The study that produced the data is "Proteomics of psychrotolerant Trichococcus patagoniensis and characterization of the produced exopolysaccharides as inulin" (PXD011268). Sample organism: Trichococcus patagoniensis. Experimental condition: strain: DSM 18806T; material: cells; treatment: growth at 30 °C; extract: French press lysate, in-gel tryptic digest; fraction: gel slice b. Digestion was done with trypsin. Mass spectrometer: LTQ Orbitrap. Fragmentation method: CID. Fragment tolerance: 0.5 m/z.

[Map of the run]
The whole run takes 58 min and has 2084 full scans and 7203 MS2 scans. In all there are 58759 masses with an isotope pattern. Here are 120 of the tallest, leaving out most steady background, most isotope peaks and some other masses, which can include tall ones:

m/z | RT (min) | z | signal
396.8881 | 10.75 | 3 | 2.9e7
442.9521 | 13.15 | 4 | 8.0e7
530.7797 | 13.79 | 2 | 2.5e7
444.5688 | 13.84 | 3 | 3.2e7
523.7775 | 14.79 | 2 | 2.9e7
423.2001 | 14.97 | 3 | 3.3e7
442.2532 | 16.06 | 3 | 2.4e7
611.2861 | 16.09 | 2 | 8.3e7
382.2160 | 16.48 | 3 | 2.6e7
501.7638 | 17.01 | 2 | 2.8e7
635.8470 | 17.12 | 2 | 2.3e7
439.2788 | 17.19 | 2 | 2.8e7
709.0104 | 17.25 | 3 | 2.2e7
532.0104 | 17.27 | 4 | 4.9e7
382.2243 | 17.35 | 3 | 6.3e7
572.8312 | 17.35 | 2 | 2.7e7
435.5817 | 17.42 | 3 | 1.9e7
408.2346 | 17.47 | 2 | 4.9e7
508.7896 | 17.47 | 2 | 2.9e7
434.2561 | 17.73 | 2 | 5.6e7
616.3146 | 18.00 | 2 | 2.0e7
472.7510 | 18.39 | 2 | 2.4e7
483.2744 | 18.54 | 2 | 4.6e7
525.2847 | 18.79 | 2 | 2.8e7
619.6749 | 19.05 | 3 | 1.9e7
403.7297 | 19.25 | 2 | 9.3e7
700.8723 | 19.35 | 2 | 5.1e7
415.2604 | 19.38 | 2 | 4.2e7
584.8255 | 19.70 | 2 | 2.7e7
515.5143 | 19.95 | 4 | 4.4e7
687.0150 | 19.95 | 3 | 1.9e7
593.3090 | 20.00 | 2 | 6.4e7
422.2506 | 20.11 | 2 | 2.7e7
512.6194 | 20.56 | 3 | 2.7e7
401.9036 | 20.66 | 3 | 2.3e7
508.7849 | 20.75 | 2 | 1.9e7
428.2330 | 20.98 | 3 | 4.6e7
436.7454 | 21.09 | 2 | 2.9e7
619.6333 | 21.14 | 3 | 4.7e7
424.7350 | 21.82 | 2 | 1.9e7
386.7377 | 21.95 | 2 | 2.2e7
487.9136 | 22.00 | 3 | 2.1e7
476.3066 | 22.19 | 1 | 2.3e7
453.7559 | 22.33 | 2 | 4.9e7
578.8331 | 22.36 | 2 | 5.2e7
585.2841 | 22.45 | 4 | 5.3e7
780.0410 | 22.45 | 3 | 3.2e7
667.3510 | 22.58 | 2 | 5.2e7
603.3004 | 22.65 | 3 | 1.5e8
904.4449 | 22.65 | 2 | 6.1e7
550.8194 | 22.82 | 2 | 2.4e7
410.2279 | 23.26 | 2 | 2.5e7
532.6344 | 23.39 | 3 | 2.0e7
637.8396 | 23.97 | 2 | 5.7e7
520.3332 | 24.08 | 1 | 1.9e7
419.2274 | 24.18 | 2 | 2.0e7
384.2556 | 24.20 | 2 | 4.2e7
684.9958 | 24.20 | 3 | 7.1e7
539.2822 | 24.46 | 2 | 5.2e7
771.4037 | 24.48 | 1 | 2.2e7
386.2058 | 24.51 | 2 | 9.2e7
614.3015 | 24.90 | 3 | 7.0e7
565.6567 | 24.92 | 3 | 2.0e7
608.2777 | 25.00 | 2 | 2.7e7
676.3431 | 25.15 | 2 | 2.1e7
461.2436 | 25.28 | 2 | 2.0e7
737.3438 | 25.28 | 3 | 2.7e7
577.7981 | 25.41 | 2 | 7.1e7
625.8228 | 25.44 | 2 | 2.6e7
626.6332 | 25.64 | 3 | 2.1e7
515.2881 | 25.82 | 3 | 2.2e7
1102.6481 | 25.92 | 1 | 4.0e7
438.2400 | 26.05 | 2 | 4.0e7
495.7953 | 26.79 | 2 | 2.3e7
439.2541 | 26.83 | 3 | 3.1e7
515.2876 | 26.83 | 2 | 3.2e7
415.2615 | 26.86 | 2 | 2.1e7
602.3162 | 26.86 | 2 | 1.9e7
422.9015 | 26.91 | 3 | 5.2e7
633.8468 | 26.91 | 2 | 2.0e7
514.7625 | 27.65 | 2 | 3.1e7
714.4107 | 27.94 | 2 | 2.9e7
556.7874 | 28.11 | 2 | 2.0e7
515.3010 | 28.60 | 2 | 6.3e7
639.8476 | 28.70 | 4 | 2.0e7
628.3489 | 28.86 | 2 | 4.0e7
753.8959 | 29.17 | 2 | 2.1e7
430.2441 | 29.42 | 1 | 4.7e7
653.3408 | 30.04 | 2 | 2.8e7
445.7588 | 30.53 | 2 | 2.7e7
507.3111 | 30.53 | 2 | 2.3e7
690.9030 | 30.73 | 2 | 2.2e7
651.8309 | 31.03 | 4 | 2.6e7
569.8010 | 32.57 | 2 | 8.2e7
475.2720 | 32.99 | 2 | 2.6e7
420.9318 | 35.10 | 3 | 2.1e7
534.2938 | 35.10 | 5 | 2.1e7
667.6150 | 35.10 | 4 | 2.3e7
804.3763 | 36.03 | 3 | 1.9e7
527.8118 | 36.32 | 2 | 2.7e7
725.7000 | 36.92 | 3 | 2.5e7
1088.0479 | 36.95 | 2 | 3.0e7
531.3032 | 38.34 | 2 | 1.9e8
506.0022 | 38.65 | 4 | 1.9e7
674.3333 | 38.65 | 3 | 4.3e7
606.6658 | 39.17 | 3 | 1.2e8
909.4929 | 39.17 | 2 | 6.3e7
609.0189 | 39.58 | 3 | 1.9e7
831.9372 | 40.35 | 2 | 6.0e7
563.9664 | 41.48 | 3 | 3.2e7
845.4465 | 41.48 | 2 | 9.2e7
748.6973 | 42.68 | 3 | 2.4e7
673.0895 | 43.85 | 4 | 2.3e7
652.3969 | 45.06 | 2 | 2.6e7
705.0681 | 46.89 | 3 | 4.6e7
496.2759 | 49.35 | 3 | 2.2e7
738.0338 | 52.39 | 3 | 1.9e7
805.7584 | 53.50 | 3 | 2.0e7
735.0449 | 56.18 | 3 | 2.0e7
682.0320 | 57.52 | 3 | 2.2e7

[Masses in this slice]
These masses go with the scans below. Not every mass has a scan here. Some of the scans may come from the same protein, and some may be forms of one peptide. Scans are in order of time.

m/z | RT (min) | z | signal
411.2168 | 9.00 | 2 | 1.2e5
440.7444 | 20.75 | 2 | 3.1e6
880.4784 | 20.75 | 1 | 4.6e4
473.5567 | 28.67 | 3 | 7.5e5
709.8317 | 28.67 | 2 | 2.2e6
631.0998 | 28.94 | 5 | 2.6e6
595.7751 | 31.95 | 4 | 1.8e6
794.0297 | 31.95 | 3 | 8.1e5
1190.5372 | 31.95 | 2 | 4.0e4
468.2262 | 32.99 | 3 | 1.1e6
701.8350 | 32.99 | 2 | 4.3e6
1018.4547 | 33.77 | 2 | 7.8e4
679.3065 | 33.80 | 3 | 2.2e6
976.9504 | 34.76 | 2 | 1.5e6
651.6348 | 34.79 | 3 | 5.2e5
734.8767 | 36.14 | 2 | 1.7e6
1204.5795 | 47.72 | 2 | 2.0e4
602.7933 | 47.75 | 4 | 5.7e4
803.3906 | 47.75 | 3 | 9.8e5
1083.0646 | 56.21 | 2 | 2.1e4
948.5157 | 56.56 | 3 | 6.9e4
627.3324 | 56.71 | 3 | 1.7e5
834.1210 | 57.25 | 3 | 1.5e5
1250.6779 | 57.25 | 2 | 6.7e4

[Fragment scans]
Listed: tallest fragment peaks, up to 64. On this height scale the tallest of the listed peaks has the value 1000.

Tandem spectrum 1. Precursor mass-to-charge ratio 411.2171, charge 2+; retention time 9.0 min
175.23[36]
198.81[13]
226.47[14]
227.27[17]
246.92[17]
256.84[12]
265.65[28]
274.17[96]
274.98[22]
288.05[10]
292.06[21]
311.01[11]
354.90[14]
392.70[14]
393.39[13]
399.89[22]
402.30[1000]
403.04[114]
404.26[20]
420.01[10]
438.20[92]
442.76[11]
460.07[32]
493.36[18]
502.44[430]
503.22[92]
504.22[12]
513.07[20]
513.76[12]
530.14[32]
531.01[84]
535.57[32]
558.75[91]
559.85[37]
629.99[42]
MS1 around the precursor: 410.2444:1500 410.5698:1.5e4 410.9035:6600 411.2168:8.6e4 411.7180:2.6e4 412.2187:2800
Potential peptides:
* QYQGAVR | 95%
Source protein: 6-phosphogluconate dehydrogenase, decarboxylating (C8U37_10721, A0A2T5ILF1)
Fragment ions: 175.23: y(1) | 265.65: y(5)^2 | 274.17: y(2) or b(2)-18 | 292.06: b(2) | 460.07: b(4)-17

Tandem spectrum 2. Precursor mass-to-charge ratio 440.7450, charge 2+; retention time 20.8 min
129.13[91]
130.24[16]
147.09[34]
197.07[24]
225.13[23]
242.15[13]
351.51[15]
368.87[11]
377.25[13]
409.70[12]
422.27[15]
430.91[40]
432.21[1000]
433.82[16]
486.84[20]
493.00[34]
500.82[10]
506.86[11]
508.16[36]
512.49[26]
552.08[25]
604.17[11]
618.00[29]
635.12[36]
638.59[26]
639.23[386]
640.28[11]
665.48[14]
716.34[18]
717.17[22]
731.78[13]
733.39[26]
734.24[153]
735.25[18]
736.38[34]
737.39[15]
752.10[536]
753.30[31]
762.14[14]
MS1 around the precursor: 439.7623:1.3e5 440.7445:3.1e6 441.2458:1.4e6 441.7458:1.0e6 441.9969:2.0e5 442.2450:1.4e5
Potential peptides:
* KIMMMVK | 99%
Source protein: 6-phosphogluconate dehydrogenase, decarboxylating (C8U37_10721, A0A2T5ILF1)
Fragment ions: 129.13: y(1)-18 | 147.09: y(1) | 225.13: b(2)-17 | 508.16: y(4) | 635.12: b(5) | 639.23: y(5) | 640.28: y(5) isotope | 717.17: b(6)-17 | 734.24: b(6) | 752.10: y(6) | 753.30: y(6) isotope

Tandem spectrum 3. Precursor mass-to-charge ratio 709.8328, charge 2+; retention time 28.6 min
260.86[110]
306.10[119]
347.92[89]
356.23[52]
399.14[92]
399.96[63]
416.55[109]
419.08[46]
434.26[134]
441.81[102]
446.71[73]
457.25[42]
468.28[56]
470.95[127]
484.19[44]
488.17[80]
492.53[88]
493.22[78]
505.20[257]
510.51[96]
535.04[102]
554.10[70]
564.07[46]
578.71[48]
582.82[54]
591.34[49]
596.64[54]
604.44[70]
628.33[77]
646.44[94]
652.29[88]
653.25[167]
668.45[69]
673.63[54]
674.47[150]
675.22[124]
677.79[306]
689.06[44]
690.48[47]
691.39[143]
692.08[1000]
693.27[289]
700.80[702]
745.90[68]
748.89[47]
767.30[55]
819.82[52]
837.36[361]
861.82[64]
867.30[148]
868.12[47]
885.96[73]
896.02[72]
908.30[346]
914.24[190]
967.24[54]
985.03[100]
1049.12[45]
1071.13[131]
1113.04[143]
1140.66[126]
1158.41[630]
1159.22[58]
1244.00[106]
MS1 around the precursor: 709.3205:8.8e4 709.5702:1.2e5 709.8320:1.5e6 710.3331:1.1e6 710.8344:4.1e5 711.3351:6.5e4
Potential peptides:
* IM(ox)SYAQGFAQMR | 99%
Source protein: 6-phosphogluconate dehydrogenase, decarboxylating (C8U37_10721, A0A2T5ILF1)
Fragment ions: 260.86: b(2) | 306.10: y(2) | 347.92: b(3) | 419.08: y(7)^2 | 434.26: y(3) | 488.17: y(4)-17 | 493.22: b(4)-18 | 505.20: y(4) | 554.10: a(5) | 564.07: b(5)-18 | 652.29: y(5) | 653.25: y(11)^2 | 692.08: b(6)-18 or y(6)-17 | 700.80: prec-18^2 | 767.30: b(7) | 837.36: y(7) | 908.30: y(8) | 914.24: b(8) | 967.24: b(9)-18 | 1158.41: y(10) | 1159.22: y(10) isotope

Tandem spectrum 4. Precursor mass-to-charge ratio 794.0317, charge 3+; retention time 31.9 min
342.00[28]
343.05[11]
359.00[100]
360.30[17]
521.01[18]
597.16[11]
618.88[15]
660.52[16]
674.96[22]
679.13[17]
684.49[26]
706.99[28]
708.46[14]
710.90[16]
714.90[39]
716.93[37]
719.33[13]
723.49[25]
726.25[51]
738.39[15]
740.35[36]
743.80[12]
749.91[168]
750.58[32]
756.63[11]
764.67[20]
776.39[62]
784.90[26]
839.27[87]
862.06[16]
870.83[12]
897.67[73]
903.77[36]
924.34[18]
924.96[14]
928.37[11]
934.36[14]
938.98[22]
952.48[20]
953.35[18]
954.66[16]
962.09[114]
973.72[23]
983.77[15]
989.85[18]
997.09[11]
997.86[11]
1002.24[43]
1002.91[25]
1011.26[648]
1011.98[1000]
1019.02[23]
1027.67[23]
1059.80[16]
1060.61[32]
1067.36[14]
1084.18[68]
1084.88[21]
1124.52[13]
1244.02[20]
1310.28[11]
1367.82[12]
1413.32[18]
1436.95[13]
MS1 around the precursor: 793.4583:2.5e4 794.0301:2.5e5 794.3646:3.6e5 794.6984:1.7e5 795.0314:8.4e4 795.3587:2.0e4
Potential peptides:
* TDKAGSYHFEWDKEVEVPQD | 90%
Source protein: 6-phosphogluconate dehydrogenase, decarboxylating (C8U37_10721, A0A2T5ILF1)
Fragment ions: 359.00: y(3) | 723.49: b(7) | 749.91: b(19)^3 | 839.27: b(14)-18^2 or b(14)-17^2 | 897.67: b(15)^2 | 962.09: b(16)^2 | 1011.26: b(17)^2

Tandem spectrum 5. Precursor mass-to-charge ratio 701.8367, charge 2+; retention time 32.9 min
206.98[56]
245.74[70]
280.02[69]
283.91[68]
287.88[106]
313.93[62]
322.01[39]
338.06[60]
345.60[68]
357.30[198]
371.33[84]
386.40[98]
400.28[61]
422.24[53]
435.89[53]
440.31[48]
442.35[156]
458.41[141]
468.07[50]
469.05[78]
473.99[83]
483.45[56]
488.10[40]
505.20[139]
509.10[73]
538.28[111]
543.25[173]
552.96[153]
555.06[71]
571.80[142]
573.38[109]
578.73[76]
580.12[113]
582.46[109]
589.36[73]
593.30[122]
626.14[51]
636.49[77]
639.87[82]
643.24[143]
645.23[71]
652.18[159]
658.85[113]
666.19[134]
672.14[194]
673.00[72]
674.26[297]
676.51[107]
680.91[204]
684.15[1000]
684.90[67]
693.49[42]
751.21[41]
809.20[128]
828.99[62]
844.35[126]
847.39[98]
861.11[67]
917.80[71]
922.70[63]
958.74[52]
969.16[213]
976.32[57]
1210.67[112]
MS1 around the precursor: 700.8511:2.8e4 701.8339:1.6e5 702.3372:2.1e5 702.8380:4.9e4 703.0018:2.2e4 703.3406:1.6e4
Relative to scan 3, the neutral mass is about 15.99 Da lighter. The peaks in common include that scan's y(4) and y(5). Shifted by that mass, divided by the ion's charge: that scan's b(7) to 751.21, y(11)^2 to 645.23.
Potential peptides:
* IMSYAQGFAQMR | 90%
Source protein: 6-phosphogluconate dehydrogenase, decarboxylating (C8U37_10721, A0A2T5ILF1)
Fragment ions: 313.93: b(3)-18 | 488.10: y(4)-17 | 505.20: y(4) | 538.28: a(5) | 645.23: y(11)^2 | 652.18: y(5) | 666.19: a(6) | 751.21: b(7) | 969.16: b(9)

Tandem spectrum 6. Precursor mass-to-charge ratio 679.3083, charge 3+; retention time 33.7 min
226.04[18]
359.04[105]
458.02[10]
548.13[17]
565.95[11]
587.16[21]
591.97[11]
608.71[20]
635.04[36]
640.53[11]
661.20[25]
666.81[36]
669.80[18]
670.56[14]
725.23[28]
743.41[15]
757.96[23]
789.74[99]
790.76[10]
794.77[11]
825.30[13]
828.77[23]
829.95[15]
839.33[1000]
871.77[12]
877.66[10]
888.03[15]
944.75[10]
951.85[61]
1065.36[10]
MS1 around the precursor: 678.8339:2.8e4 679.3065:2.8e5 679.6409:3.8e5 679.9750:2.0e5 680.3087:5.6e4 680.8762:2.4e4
Compared with scan 4, the neutral mass is about 344.17 Da lighter. Shared peaks include scan 4's y(3). Moved by the same mass, divided by the ion's charge: scan 4's b(15)^2 to 725.23 (b(12)^2 here), b(16)^2 to 789.74 (b(13)^2 here), b(17)^2 to 839.33 (b(14)^2 here), b(19)^3 to 635.04 (b(16)^3 here).
Potential peptides:
* AGSYHFEWDKEVEVPQD | 90%
Source protein: 6-phosphogluconate dehydrogenase, decarboxylating (C8U37_10721, A0A2T5ILF1)
Fragment ions: 359.04: y(3) | 587.16: y(5) | 635.04: b(16)^3 | 666.81: b(11)-18^2 | 725.23: b(12)^2 | 789.74: b(13)^2 | 839.33: b(14)^2 | 951.85: b(16)^2

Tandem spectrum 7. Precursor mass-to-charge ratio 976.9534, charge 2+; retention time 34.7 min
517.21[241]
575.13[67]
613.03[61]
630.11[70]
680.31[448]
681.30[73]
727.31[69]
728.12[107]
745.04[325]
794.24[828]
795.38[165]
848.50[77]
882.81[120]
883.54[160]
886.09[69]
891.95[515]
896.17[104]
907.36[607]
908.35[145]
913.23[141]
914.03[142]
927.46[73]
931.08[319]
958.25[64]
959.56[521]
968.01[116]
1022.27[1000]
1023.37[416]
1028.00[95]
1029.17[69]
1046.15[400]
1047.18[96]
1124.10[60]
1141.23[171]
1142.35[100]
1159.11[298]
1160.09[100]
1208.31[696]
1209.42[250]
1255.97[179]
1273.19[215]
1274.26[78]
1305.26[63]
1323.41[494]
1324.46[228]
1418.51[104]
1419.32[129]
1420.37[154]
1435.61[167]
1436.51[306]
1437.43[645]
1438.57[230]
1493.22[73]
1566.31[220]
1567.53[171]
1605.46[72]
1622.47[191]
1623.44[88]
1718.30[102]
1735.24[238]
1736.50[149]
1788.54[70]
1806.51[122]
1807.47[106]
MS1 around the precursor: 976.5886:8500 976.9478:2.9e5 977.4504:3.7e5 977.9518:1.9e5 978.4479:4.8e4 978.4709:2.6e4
Potential peptides:
* VASEENDWDLNYGEIAK | 99%
Source protein: 6-phosphogluconate dehydrogenase, decarboxylating (C8U37_10721, A0A2T5ILF1)
Fragment ions: 517.21: y(5) | 613.03: b(6)-17 | 630.11: b(6) | 680.31: y(6) | 681.30: y(6) isotope | 727.31: b(7)-18 | 728.12: b(7)-17 | 745.04: b(7) | 794.24: y(7) | 795.38: y(7) isotope | 848.50: y(14)^2 | 882.81: y(15)-18^2 | 891.95: y(15)^2 | 907.36: y(8) | 908.35: y(8) isotope | 913.23: b(8)-18 | 914.03: b(8)-17 | 927.46: y(16)^2 | 931.08: b(8) | 968.01: prec-18^2 | 1022.27: y(9) | 1023.37: y(9) isotope | 1046.15: b(9) | 1047.18: b(9) isotope | 1141.23: b(10)-18 | 1142.35: b(10)-18 isotope | 1159.11: b(10) | 1160.09: b(10) isotope | 1208.31: y(10) | 1209.42: y(10) isotope | 1273.19: b(11) | 1274.26: b(11) isotope | 1305.26: y(11)-18 | 1323.41: y(11) | 1324.46: y(11) isotope | 1419.32: b(12)-17 or y(12)-18 | 1420.37: y(12)-17 | 1436.51: b(12) | 1437.43: y(12) | 1438.57: y(12) isotope | 1493.22: b(13) | 1566.31: y(13) | 1605.46: b(14)-17 | 1622.47: b(14) | 1623.44: b(14) isotope | 1788.54: b(16)-18 | 1806.51: b(16) | 1807.47: b(16) isotope

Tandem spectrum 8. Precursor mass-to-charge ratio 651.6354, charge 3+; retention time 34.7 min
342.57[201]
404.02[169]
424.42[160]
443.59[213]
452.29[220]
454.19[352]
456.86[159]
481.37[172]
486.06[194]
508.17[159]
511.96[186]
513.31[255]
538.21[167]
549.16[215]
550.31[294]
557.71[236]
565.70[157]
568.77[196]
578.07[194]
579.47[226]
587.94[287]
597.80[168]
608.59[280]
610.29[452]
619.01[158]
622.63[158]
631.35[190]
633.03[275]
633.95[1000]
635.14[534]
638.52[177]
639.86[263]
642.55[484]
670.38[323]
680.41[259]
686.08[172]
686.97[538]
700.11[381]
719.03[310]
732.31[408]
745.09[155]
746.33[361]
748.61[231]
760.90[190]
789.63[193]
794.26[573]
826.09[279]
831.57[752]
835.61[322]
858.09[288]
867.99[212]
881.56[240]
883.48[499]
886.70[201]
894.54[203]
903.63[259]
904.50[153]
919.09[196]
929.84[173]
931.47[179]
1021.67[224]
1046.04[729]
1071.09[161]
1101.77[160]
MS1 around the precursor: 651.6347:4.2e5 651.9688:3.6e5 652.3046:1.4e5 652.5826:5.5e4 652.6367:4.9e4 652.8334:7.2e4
Same neutral mass as scan 7, at another charge and at about the same time. Recurring here: that scan's b(7), b(8), y(6) and y(7).
Potential peptides:
* VASEENDWDLNYGEIAK | 90%
Source protein: 6-phosphogluconate dehydrogenase, decarboxylating (C8U37_10721, A0A2T5ILF1)
Fragment ions: 454.19: y(8)^2 | 511.96: y(9)^2 | 680.41: y(6) | 719.03: b(12)^2 or y(12)^2 | 745.09: b(7) | 794.26: y(7) | 931.47: b(8)

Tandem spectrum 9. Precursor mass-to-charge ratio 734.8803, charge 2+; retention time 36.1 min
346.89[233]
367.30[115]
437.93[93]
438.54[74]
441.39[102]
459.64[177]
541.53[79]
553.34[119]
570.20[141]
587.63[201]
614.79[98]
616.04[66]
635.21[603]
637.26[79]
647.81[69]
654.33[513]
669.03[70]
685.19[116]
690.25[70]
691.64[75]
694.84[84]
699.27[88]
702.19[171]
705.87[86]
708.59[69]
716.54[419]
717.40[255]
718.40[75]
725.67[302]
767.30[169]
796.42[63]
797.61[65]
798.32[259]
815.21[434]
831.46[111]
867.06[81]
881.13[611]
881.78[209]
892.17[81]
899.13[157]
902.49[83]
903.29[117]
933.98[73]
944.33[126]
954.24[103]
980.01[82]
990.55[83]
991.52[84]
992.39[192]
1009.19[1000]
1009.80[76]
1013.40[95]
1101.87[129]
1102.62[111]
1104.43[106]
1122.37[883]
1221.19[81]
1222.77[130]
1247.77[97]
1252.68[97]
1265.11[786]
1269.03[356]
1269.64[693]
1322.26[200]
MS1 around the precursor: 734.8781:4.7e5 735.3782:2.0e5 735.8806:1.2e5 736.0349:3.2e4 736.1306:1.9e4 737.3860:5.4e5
Potential peptides:
* AQFLQNITDAYGK | 99%
Source protein: 6-phosphogluconate dehydrogenase, decarboxylating (C8U37_10721, A0A2T5ILF1)
Fragment ions: 346.89: b(3) | 437.93: y(4) | 570.20: b(5)-18 | 635.21: y(11)^2 | 637.26: y(6)-17 | 654.33: y(6) | 685.19: b(6)-17 | 690.25: y(12)-18^2 | 699.27: y(12)^2 | 702.19: b(6) | 725.67: prec-18^2 | 767.30: y(7) | 798.32: b(7)-17 | 815.21: b(7) | 881.13: y(8) | 899.13: b(8)-17 | 1009.19: y(9) | 1013.40: b(9)-18 | 1104.43: y(10)-18 | 1122.37: y(10) | 1269.64: y(11) | 1322.26: b(12)

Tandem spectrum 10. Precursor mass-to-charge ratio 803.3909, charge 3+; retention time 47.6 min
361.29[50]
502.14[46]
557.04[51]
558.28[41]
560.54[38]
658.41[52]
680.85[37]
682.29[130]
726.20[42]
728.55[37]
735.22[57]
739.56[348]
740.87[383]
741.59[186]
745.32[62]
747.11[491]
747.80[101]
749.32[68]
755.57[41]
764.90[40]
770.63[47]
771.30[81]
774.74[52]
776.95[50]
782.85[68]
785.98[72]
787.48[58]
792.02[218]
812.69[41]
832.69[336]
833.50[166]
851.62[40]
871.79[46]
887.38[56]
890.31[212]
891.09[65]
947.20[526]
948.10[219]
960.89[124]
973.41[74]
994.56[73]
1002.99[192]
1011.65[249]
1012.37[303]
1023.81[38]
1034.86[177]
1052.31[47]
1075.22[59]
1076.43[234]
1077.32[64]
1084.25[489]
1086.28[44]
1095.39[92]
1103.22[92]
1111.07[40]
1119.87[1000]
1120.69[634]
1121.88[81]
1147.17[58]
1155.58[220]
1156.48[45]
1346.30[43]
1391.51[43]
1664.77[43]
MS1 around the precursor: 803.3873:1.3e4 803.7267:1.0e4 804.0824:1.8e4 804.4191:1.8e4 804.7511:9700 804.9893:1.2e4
Against scan 7, this peptide measures about 455.26 Da heavier. The peaks in common include that scan's b(7). Moved by the same mass, divided by the ion's charge: that scan's y(14)^2 to 1076.43 (y(17)^2 here), y(15)^2 to 1119.87 (y(18)^2 here).
Potential peptides:
* VASEENDWDLNYGEIAKIWR | 90%
Source protein: 6-phosphogluconate dehydrogenase, decarboxylating (C8U37_10721, A0A2T5ILF1)
Fragment ions: 361.29: y(2) | 682.29: y(11)^2 | 739.56: y(12)^2 | 740.87: y(18)-18^3 | 745.32: b(7) | 747.80: b(13)^2 | 832.69: y(13)^2 | 890.31: y(14)^2 | 947.20: y(15)^2 | 1011.65: y(16)^2 | 1076.43: y(17)^2 | 1119.87: y(18)^2

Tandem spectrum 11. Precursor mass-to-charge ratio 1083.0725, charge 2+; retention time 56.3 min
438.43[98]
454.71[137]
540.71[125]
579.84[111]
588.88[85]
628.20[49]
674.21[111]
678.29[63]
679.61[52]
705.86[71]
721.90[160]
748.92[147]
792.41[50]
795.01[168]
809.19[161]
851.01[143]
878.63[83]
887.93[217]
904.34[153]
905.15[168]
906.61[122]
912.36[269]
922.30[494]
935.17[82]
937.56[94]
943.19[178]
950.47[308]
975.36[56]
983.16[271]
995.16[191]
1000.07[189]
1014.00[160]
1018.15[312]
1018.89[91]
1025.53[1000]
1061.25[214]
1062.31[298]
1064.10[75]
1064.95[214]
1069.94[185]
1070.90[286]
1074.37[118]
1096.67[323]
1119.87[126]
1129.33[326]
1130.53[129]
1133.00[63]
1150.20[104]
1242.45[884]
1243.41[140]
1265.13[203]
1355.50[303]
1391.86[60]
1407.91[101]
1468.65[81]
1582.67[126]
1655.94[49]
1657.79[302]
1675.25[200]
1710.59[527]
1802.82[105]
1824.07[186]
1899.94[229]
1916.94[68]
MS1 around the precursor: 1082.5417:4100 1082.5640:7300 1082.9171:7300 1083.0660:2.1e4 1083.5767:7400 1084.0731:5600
Potential peptides:
* NPELQNLLLDDYFVEITK as its M+1 isotope | 99%
Source protein: 6-phosphogluconate dehydrogenase, decarboxylating (C8U37_10721, A0A2T5ILF1)
Fragment ions: 809.19: b(7) | 904.34: b(8)-18 | 905.15: b(8)-17 | 912.36: y(15)^2 | 922.30: b(8) | 1025.53: y(17)^2 | 1074.37: prec-17^2 | 1129.33: y(9) | 1130.53: y(9) isotope | 1242.45: y(10) | 1243.41: y(10) isotope | 1355.50: y(11) | 1468.65: y(12) | 1582.67: y(13) | 1710.59: y(14) | 1916.94: b(16)

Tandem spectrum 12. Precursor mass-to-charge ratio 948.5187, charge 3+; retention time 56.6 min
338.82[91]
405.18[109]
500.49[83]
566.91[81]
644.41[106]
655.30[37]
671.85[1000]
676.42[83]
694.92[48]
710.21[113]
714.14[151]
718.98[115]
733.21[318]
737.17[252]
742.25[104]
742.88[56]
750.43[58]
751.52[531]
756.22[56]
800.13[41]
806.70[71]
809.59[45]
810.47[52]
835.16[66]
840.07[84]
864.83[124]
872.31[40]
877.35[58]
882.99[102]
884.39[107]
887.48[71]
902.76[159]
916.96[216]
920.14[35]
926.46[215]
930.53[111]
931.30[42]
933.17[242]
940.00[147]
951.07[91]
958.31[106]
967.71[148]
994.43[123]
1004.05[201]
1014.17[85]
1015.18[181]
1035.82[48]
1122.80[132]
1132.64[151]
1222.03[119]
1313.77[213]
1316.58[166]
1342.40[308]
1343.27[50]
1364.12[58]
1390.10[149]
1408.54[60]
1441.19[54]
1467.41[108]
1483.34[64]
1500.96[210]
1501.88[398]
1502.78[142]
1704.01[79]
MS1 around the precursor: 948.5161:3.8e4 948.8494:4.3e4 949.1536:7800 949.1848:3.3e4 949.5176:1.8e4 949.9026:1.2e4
Potential peptides:
* GTGKWTSQSALDLGVPLPLITESVFAR | 90%
Source protein: 6-phosphogluconate dehydrogenase, decarboxylating (C8U37_10721, A0A2T5ILF1)
Fragment ions: 405.18: y(7)^2 | 566.91: y(10)^2 | 671.85: y(12)^2 | 742.25: b(15)-18^2 | 751.52: b(15)^2 | 800.13: b(16)^2 | 806.70: y(15)^2 | 920.14: y(17)^2 | 933.17: b(9) | 1004.05: b(10) | 1132.64: y(10) or b(22)^2 | 1342.40: y(12)

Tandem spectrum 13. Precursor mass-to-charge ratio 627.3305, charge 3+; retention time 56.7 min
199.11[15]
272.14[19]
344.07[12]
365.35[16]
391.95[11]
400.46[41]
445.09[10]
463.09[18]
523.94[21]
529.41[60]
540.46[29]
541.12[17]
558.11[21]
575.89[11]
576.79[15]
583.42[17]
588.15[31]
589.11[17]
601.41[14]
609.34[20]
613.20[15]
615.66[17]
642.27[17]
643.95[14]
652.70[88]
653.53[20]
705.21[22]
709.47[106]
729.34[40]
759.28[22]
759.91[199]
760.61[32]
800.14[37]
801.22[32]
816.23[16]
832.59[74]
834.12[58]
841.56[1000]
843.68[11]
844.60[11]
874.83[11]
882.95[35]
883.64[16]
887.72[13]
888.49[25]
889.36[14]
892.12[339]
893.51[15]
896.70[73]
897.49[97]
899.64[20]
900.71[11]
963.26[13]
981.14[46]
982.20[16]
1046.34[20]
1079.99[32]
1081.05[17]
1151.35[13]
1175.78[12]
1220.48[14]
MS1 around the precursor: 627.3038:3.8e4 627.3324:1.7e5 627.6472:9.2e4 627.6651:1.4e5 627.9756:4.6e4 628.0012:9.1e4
Potential peptides:
* PTYTIEEFVASLEKPR | 99%
Source protein: 6-phosphogluconate dehydrogenase, decarboxylating (C8U37_10721, A0A2T5ILF1)
Fragment ions: 523.94: y(9)^2 | 529.41: y(4) | 558.11: b(5)-18 | 588.15: y(10)^2 | 652.70: y(11)^2 | 705.21: b(6) | 709.47: y(12)^2 | 729.34: y(6) | 759.91: y(13)^2 | 834.12: b(7) | 841.56: y(14)^2 | 882.95: y(15)-18^2 | 892.12: y(15)^2 | 1046.34: y(9)

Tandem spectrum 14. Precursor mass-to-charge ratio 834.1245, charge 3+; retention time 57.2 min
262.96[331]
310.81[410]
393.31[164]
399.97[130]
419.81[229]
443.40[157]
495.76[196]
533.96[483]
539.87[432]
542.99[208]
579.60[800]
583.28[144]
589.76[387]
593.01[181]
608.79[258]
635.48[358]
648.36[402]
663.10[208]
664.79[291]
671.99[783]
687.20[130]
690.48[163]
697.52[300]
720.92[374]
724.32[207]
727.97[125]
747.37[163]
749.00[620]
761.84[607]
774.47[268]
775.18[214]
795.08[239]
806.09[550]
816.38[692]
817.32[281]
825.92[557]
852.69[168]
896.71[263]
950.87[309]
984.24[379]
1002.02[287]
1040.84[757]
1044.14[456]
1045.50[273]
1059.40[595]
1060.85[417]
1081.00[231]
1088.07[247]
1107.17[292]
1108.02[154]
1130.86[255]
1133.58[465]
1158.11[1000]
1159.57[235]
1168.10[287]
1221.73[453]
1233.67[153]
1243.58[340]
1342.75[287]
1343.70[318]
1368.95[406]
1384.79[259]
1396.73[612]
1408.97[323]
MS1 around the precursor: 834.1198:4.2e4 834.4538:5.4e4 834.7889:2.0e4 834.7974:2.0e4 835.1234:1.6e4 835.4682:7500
Compared with scan 12, the neutral mass is about 343.18 Da lighter. Recurring here: that scan's y(12) and y(12)^2. Shifted by that mass, divided by the ion's charge: that scan's b(15)^2 to 579.60 (b(11)^2 here).
Potential peptides:
* WTSQSALDLGVPLPLITESVFAR | 90%
Source protein: 6-phosphogluconate dehydrogenase, decarboxylating (C8U37_10721, A0A2T5ILF1)
Fragment ions: 393.31: y(3) | 579.60: b(11)^2 | 671.99: y(12)^2 | 724.32: b(14)-18^2 | 774.47: b(7) | 896.71: b(17)^2 | 1045.50: b(20)-18^2 | 1059.40: b(10) | 1107.17: y(21)^2 | 1158.11: y(22)^2 | 1342.75: y(12)

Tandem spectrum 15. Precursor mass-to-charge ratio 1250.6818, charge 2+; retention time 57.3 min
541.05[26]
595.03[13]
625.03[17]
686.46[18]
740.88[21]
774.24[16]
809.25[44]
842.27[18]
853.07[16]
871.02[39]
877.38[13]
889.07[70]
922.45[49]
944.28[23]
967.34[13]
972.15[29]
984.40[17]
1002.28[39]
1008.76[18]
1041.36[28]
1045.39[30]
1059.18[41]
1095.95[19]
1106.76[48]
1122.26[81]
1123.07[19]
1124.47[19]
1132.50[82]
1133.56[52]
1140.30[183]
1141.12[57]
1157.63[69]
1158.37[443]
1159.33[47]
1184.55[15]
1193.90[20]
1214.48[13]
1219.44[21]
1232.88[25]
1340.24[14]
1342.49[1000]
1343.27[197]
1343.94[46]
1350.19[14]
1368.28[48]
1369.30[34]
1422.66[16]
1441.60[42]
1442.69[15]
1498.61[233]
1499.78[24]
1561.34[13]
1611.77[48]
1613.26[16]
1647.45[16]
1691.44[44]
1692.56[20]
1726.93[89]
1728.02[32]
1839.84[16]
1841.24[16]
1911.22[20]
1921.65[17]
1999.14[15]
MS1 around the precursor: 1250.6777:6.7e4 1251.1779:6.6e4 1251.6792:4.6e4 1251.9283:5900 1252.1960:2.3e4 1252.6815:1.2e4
Same neutral mass as scan 14, in a different charge state and at about the same time. Shared peaks include that scan's b(10), y(12) and y(22)^2.
Potential peptides:
* WTSQSALDLGVPLPLITESVFAR | 99%
Source protein: 6-phosphogluconate dehydrogenase, decarboxylating (C8U37_10721, A0A2T5ILF1)
Fragment ions: 740.88: y(14)-18^2 | 809.25: y(7) | 871.02: b(8)-18 | 889.07: b(8) | 922.45: y(8) | 1002.28: b(9) | 1041.36: b(10)-18 | 1059.18: b(10) | 1132.50: y(10) | 1133.56: y(10) isotope | 1140.30: b(11)-18 | 1141.12: b(11)-18 isotope | 1157.63: y(22)^2 | 1158.37: b(11) | 1159.33: b(11) isotope | 1342.49: y(12) | 1368.28: b(13) | 1369.30: b(13) isotope | 1441.60: y(13) | 1442.69: y(13) isotope | 1498.61: y(14) | 1499.78: y(14) isotope | 1611.77: y(15) | 1726.93: y(16) | 1728.02: y(16) isotope

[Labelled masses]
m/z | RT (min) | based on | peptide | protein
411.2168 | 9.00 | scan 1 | QYQGAVR | 6-phosphogluconate dehydrogenase, decarboxylating (A0A2T5ILF1)
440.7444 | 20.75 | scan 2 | KIMMMVK | 6-phosphogluconate dehydrogenase, decarboxylating (A0A2T5ILF1)
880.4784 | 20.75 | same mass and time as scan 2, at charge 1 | KIMMMVK | 6-phosphogluconate dehydrogenase, decarboxylating (A0A2T5ILF1)
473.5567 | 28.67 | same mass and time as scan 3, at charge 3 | IM(ox)SYAQGFAQMR | 6-phosphogluconate dehydrogenase, decarboxylating (A0A2T5ILF1)
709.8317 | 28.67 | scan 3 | IM(ox)SYAQGFAQMR | 6-phosphogluconate dehydrogenase, decarboxylating (A0A2T5ILF1)
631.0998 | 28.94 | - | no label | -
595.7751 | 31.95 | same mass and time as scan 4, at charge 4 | TDKAGSYHFEWDKEVEVPQD | 6-phosphogluconate dehydrogenase, decarboxylating (A0A2T5ILF1)
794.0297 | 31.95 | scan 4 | TDKAGSYHFEWDKEVEVPQD | 6-phosphogluconate dehydrogenase, decarboxylating (A0A2T5ILF1)
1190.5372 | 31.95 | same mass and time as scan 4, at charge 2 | TDKAGSYHFEWDKEVEVPQD | 6-phosphogluconate dehydrogenase, decarboxylating (A0A2T5ILF1)
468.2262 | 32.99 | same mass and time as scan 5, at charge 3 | IMSYAQGFAQMR | 6-phosphogluconate dehydrogenase, decarboxylating (A0A2T5ILF1)
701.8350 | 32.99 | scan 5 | IMSYAQGFAQMR | 6-phosphogluconate dehydrogenase, decarboxylating (A0A2T5ILF1)
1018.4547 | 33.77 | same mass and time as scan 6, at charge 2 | AGSYHFEWDKEVEVPQD | 6-phosphogluconate dehydrogenase, decarboxylating (A0A2T5ILF1)
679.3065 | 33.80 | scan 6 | AGSYHFEWDKEVEVPQD | 6-phosphogluconate dehydrogenase, decarboxylating (A0A2T5ILF1)
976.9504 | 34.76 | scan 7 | VASEENDWDLNYGEIAK | 6-phosphogluconate dehydrogenase, decarboxylating (A0A2T5ILF1)
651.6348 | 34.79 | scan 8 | VASEENDWDLNYGEIAK | 6-phosphogluconate dehydrogenase, decarboxylating (A0A2T5ILF1)
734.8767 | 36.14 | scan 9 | AQFLQNITDAYGK | 6-phosphogluconate dehydrogenase, decarboxylating (A0A2T5ILF1)
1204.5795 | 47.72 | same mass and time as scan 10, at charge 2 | VASEENDWDLNYGEIAKIWR | 6-phosphogluconate dehydrogenase, decarboxylating (A0A2T5ILF1)
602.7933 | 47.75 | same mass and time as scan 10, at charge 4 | VASEENDWDLNYGEIAKIWR | 6-phosphogluconate dehydrogenase, decarboxylating (A0A2T5ILF1)
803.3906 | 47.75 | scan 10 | VASEENDWDLNYGEIAKIWR | 6-phosphogluconate dehydrogenase, decarboxylating (A0A2T5ILF1)
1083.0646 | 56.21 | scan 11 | NPELQNLLLDDYFVEITK as its M+1 isotope | 6-phosphogluconate dehydrogenase, decarboxylating (A0A2T5ILF1)
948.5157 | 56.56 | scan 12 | GTGKWTSQSALDLGVPLPLITESVFAR | 6-phosphogluconate dehydrogenase, decarboxylating (A0A2T5ILF1)
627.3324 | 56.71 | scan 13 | PTYTIEEFVASLEKPR | 6-phosphogluconate dehydrogenase, decarboxylating (A0A2T5ILF1)
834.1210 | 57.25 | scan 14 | WTSQSALDLGVPLPLITESVFAR | 6-phosphogluconate dehydrogenase, decarboxylating (A0A2T5ILF1)
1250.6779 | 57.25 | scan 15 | WTSQSALDLGVPLPLITESVFAR | 6-phosphogluconate dehydrogenase, decarboxylating (A0A2T5ILF1)

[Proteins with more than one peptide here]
- Scans 1, 2, 3, 4, 5, 6, 7, 8, 9, 10, 11, 12, 13, 14 and 15: 12 peptides of 6-phosphogluconate dehydrogenase, decarboxylating (C8U37_10721, A0A2T5ILF1). These scans cover residues 53-75, 262-288, 333-364, 371-408 and 459-478 of its 478 residues.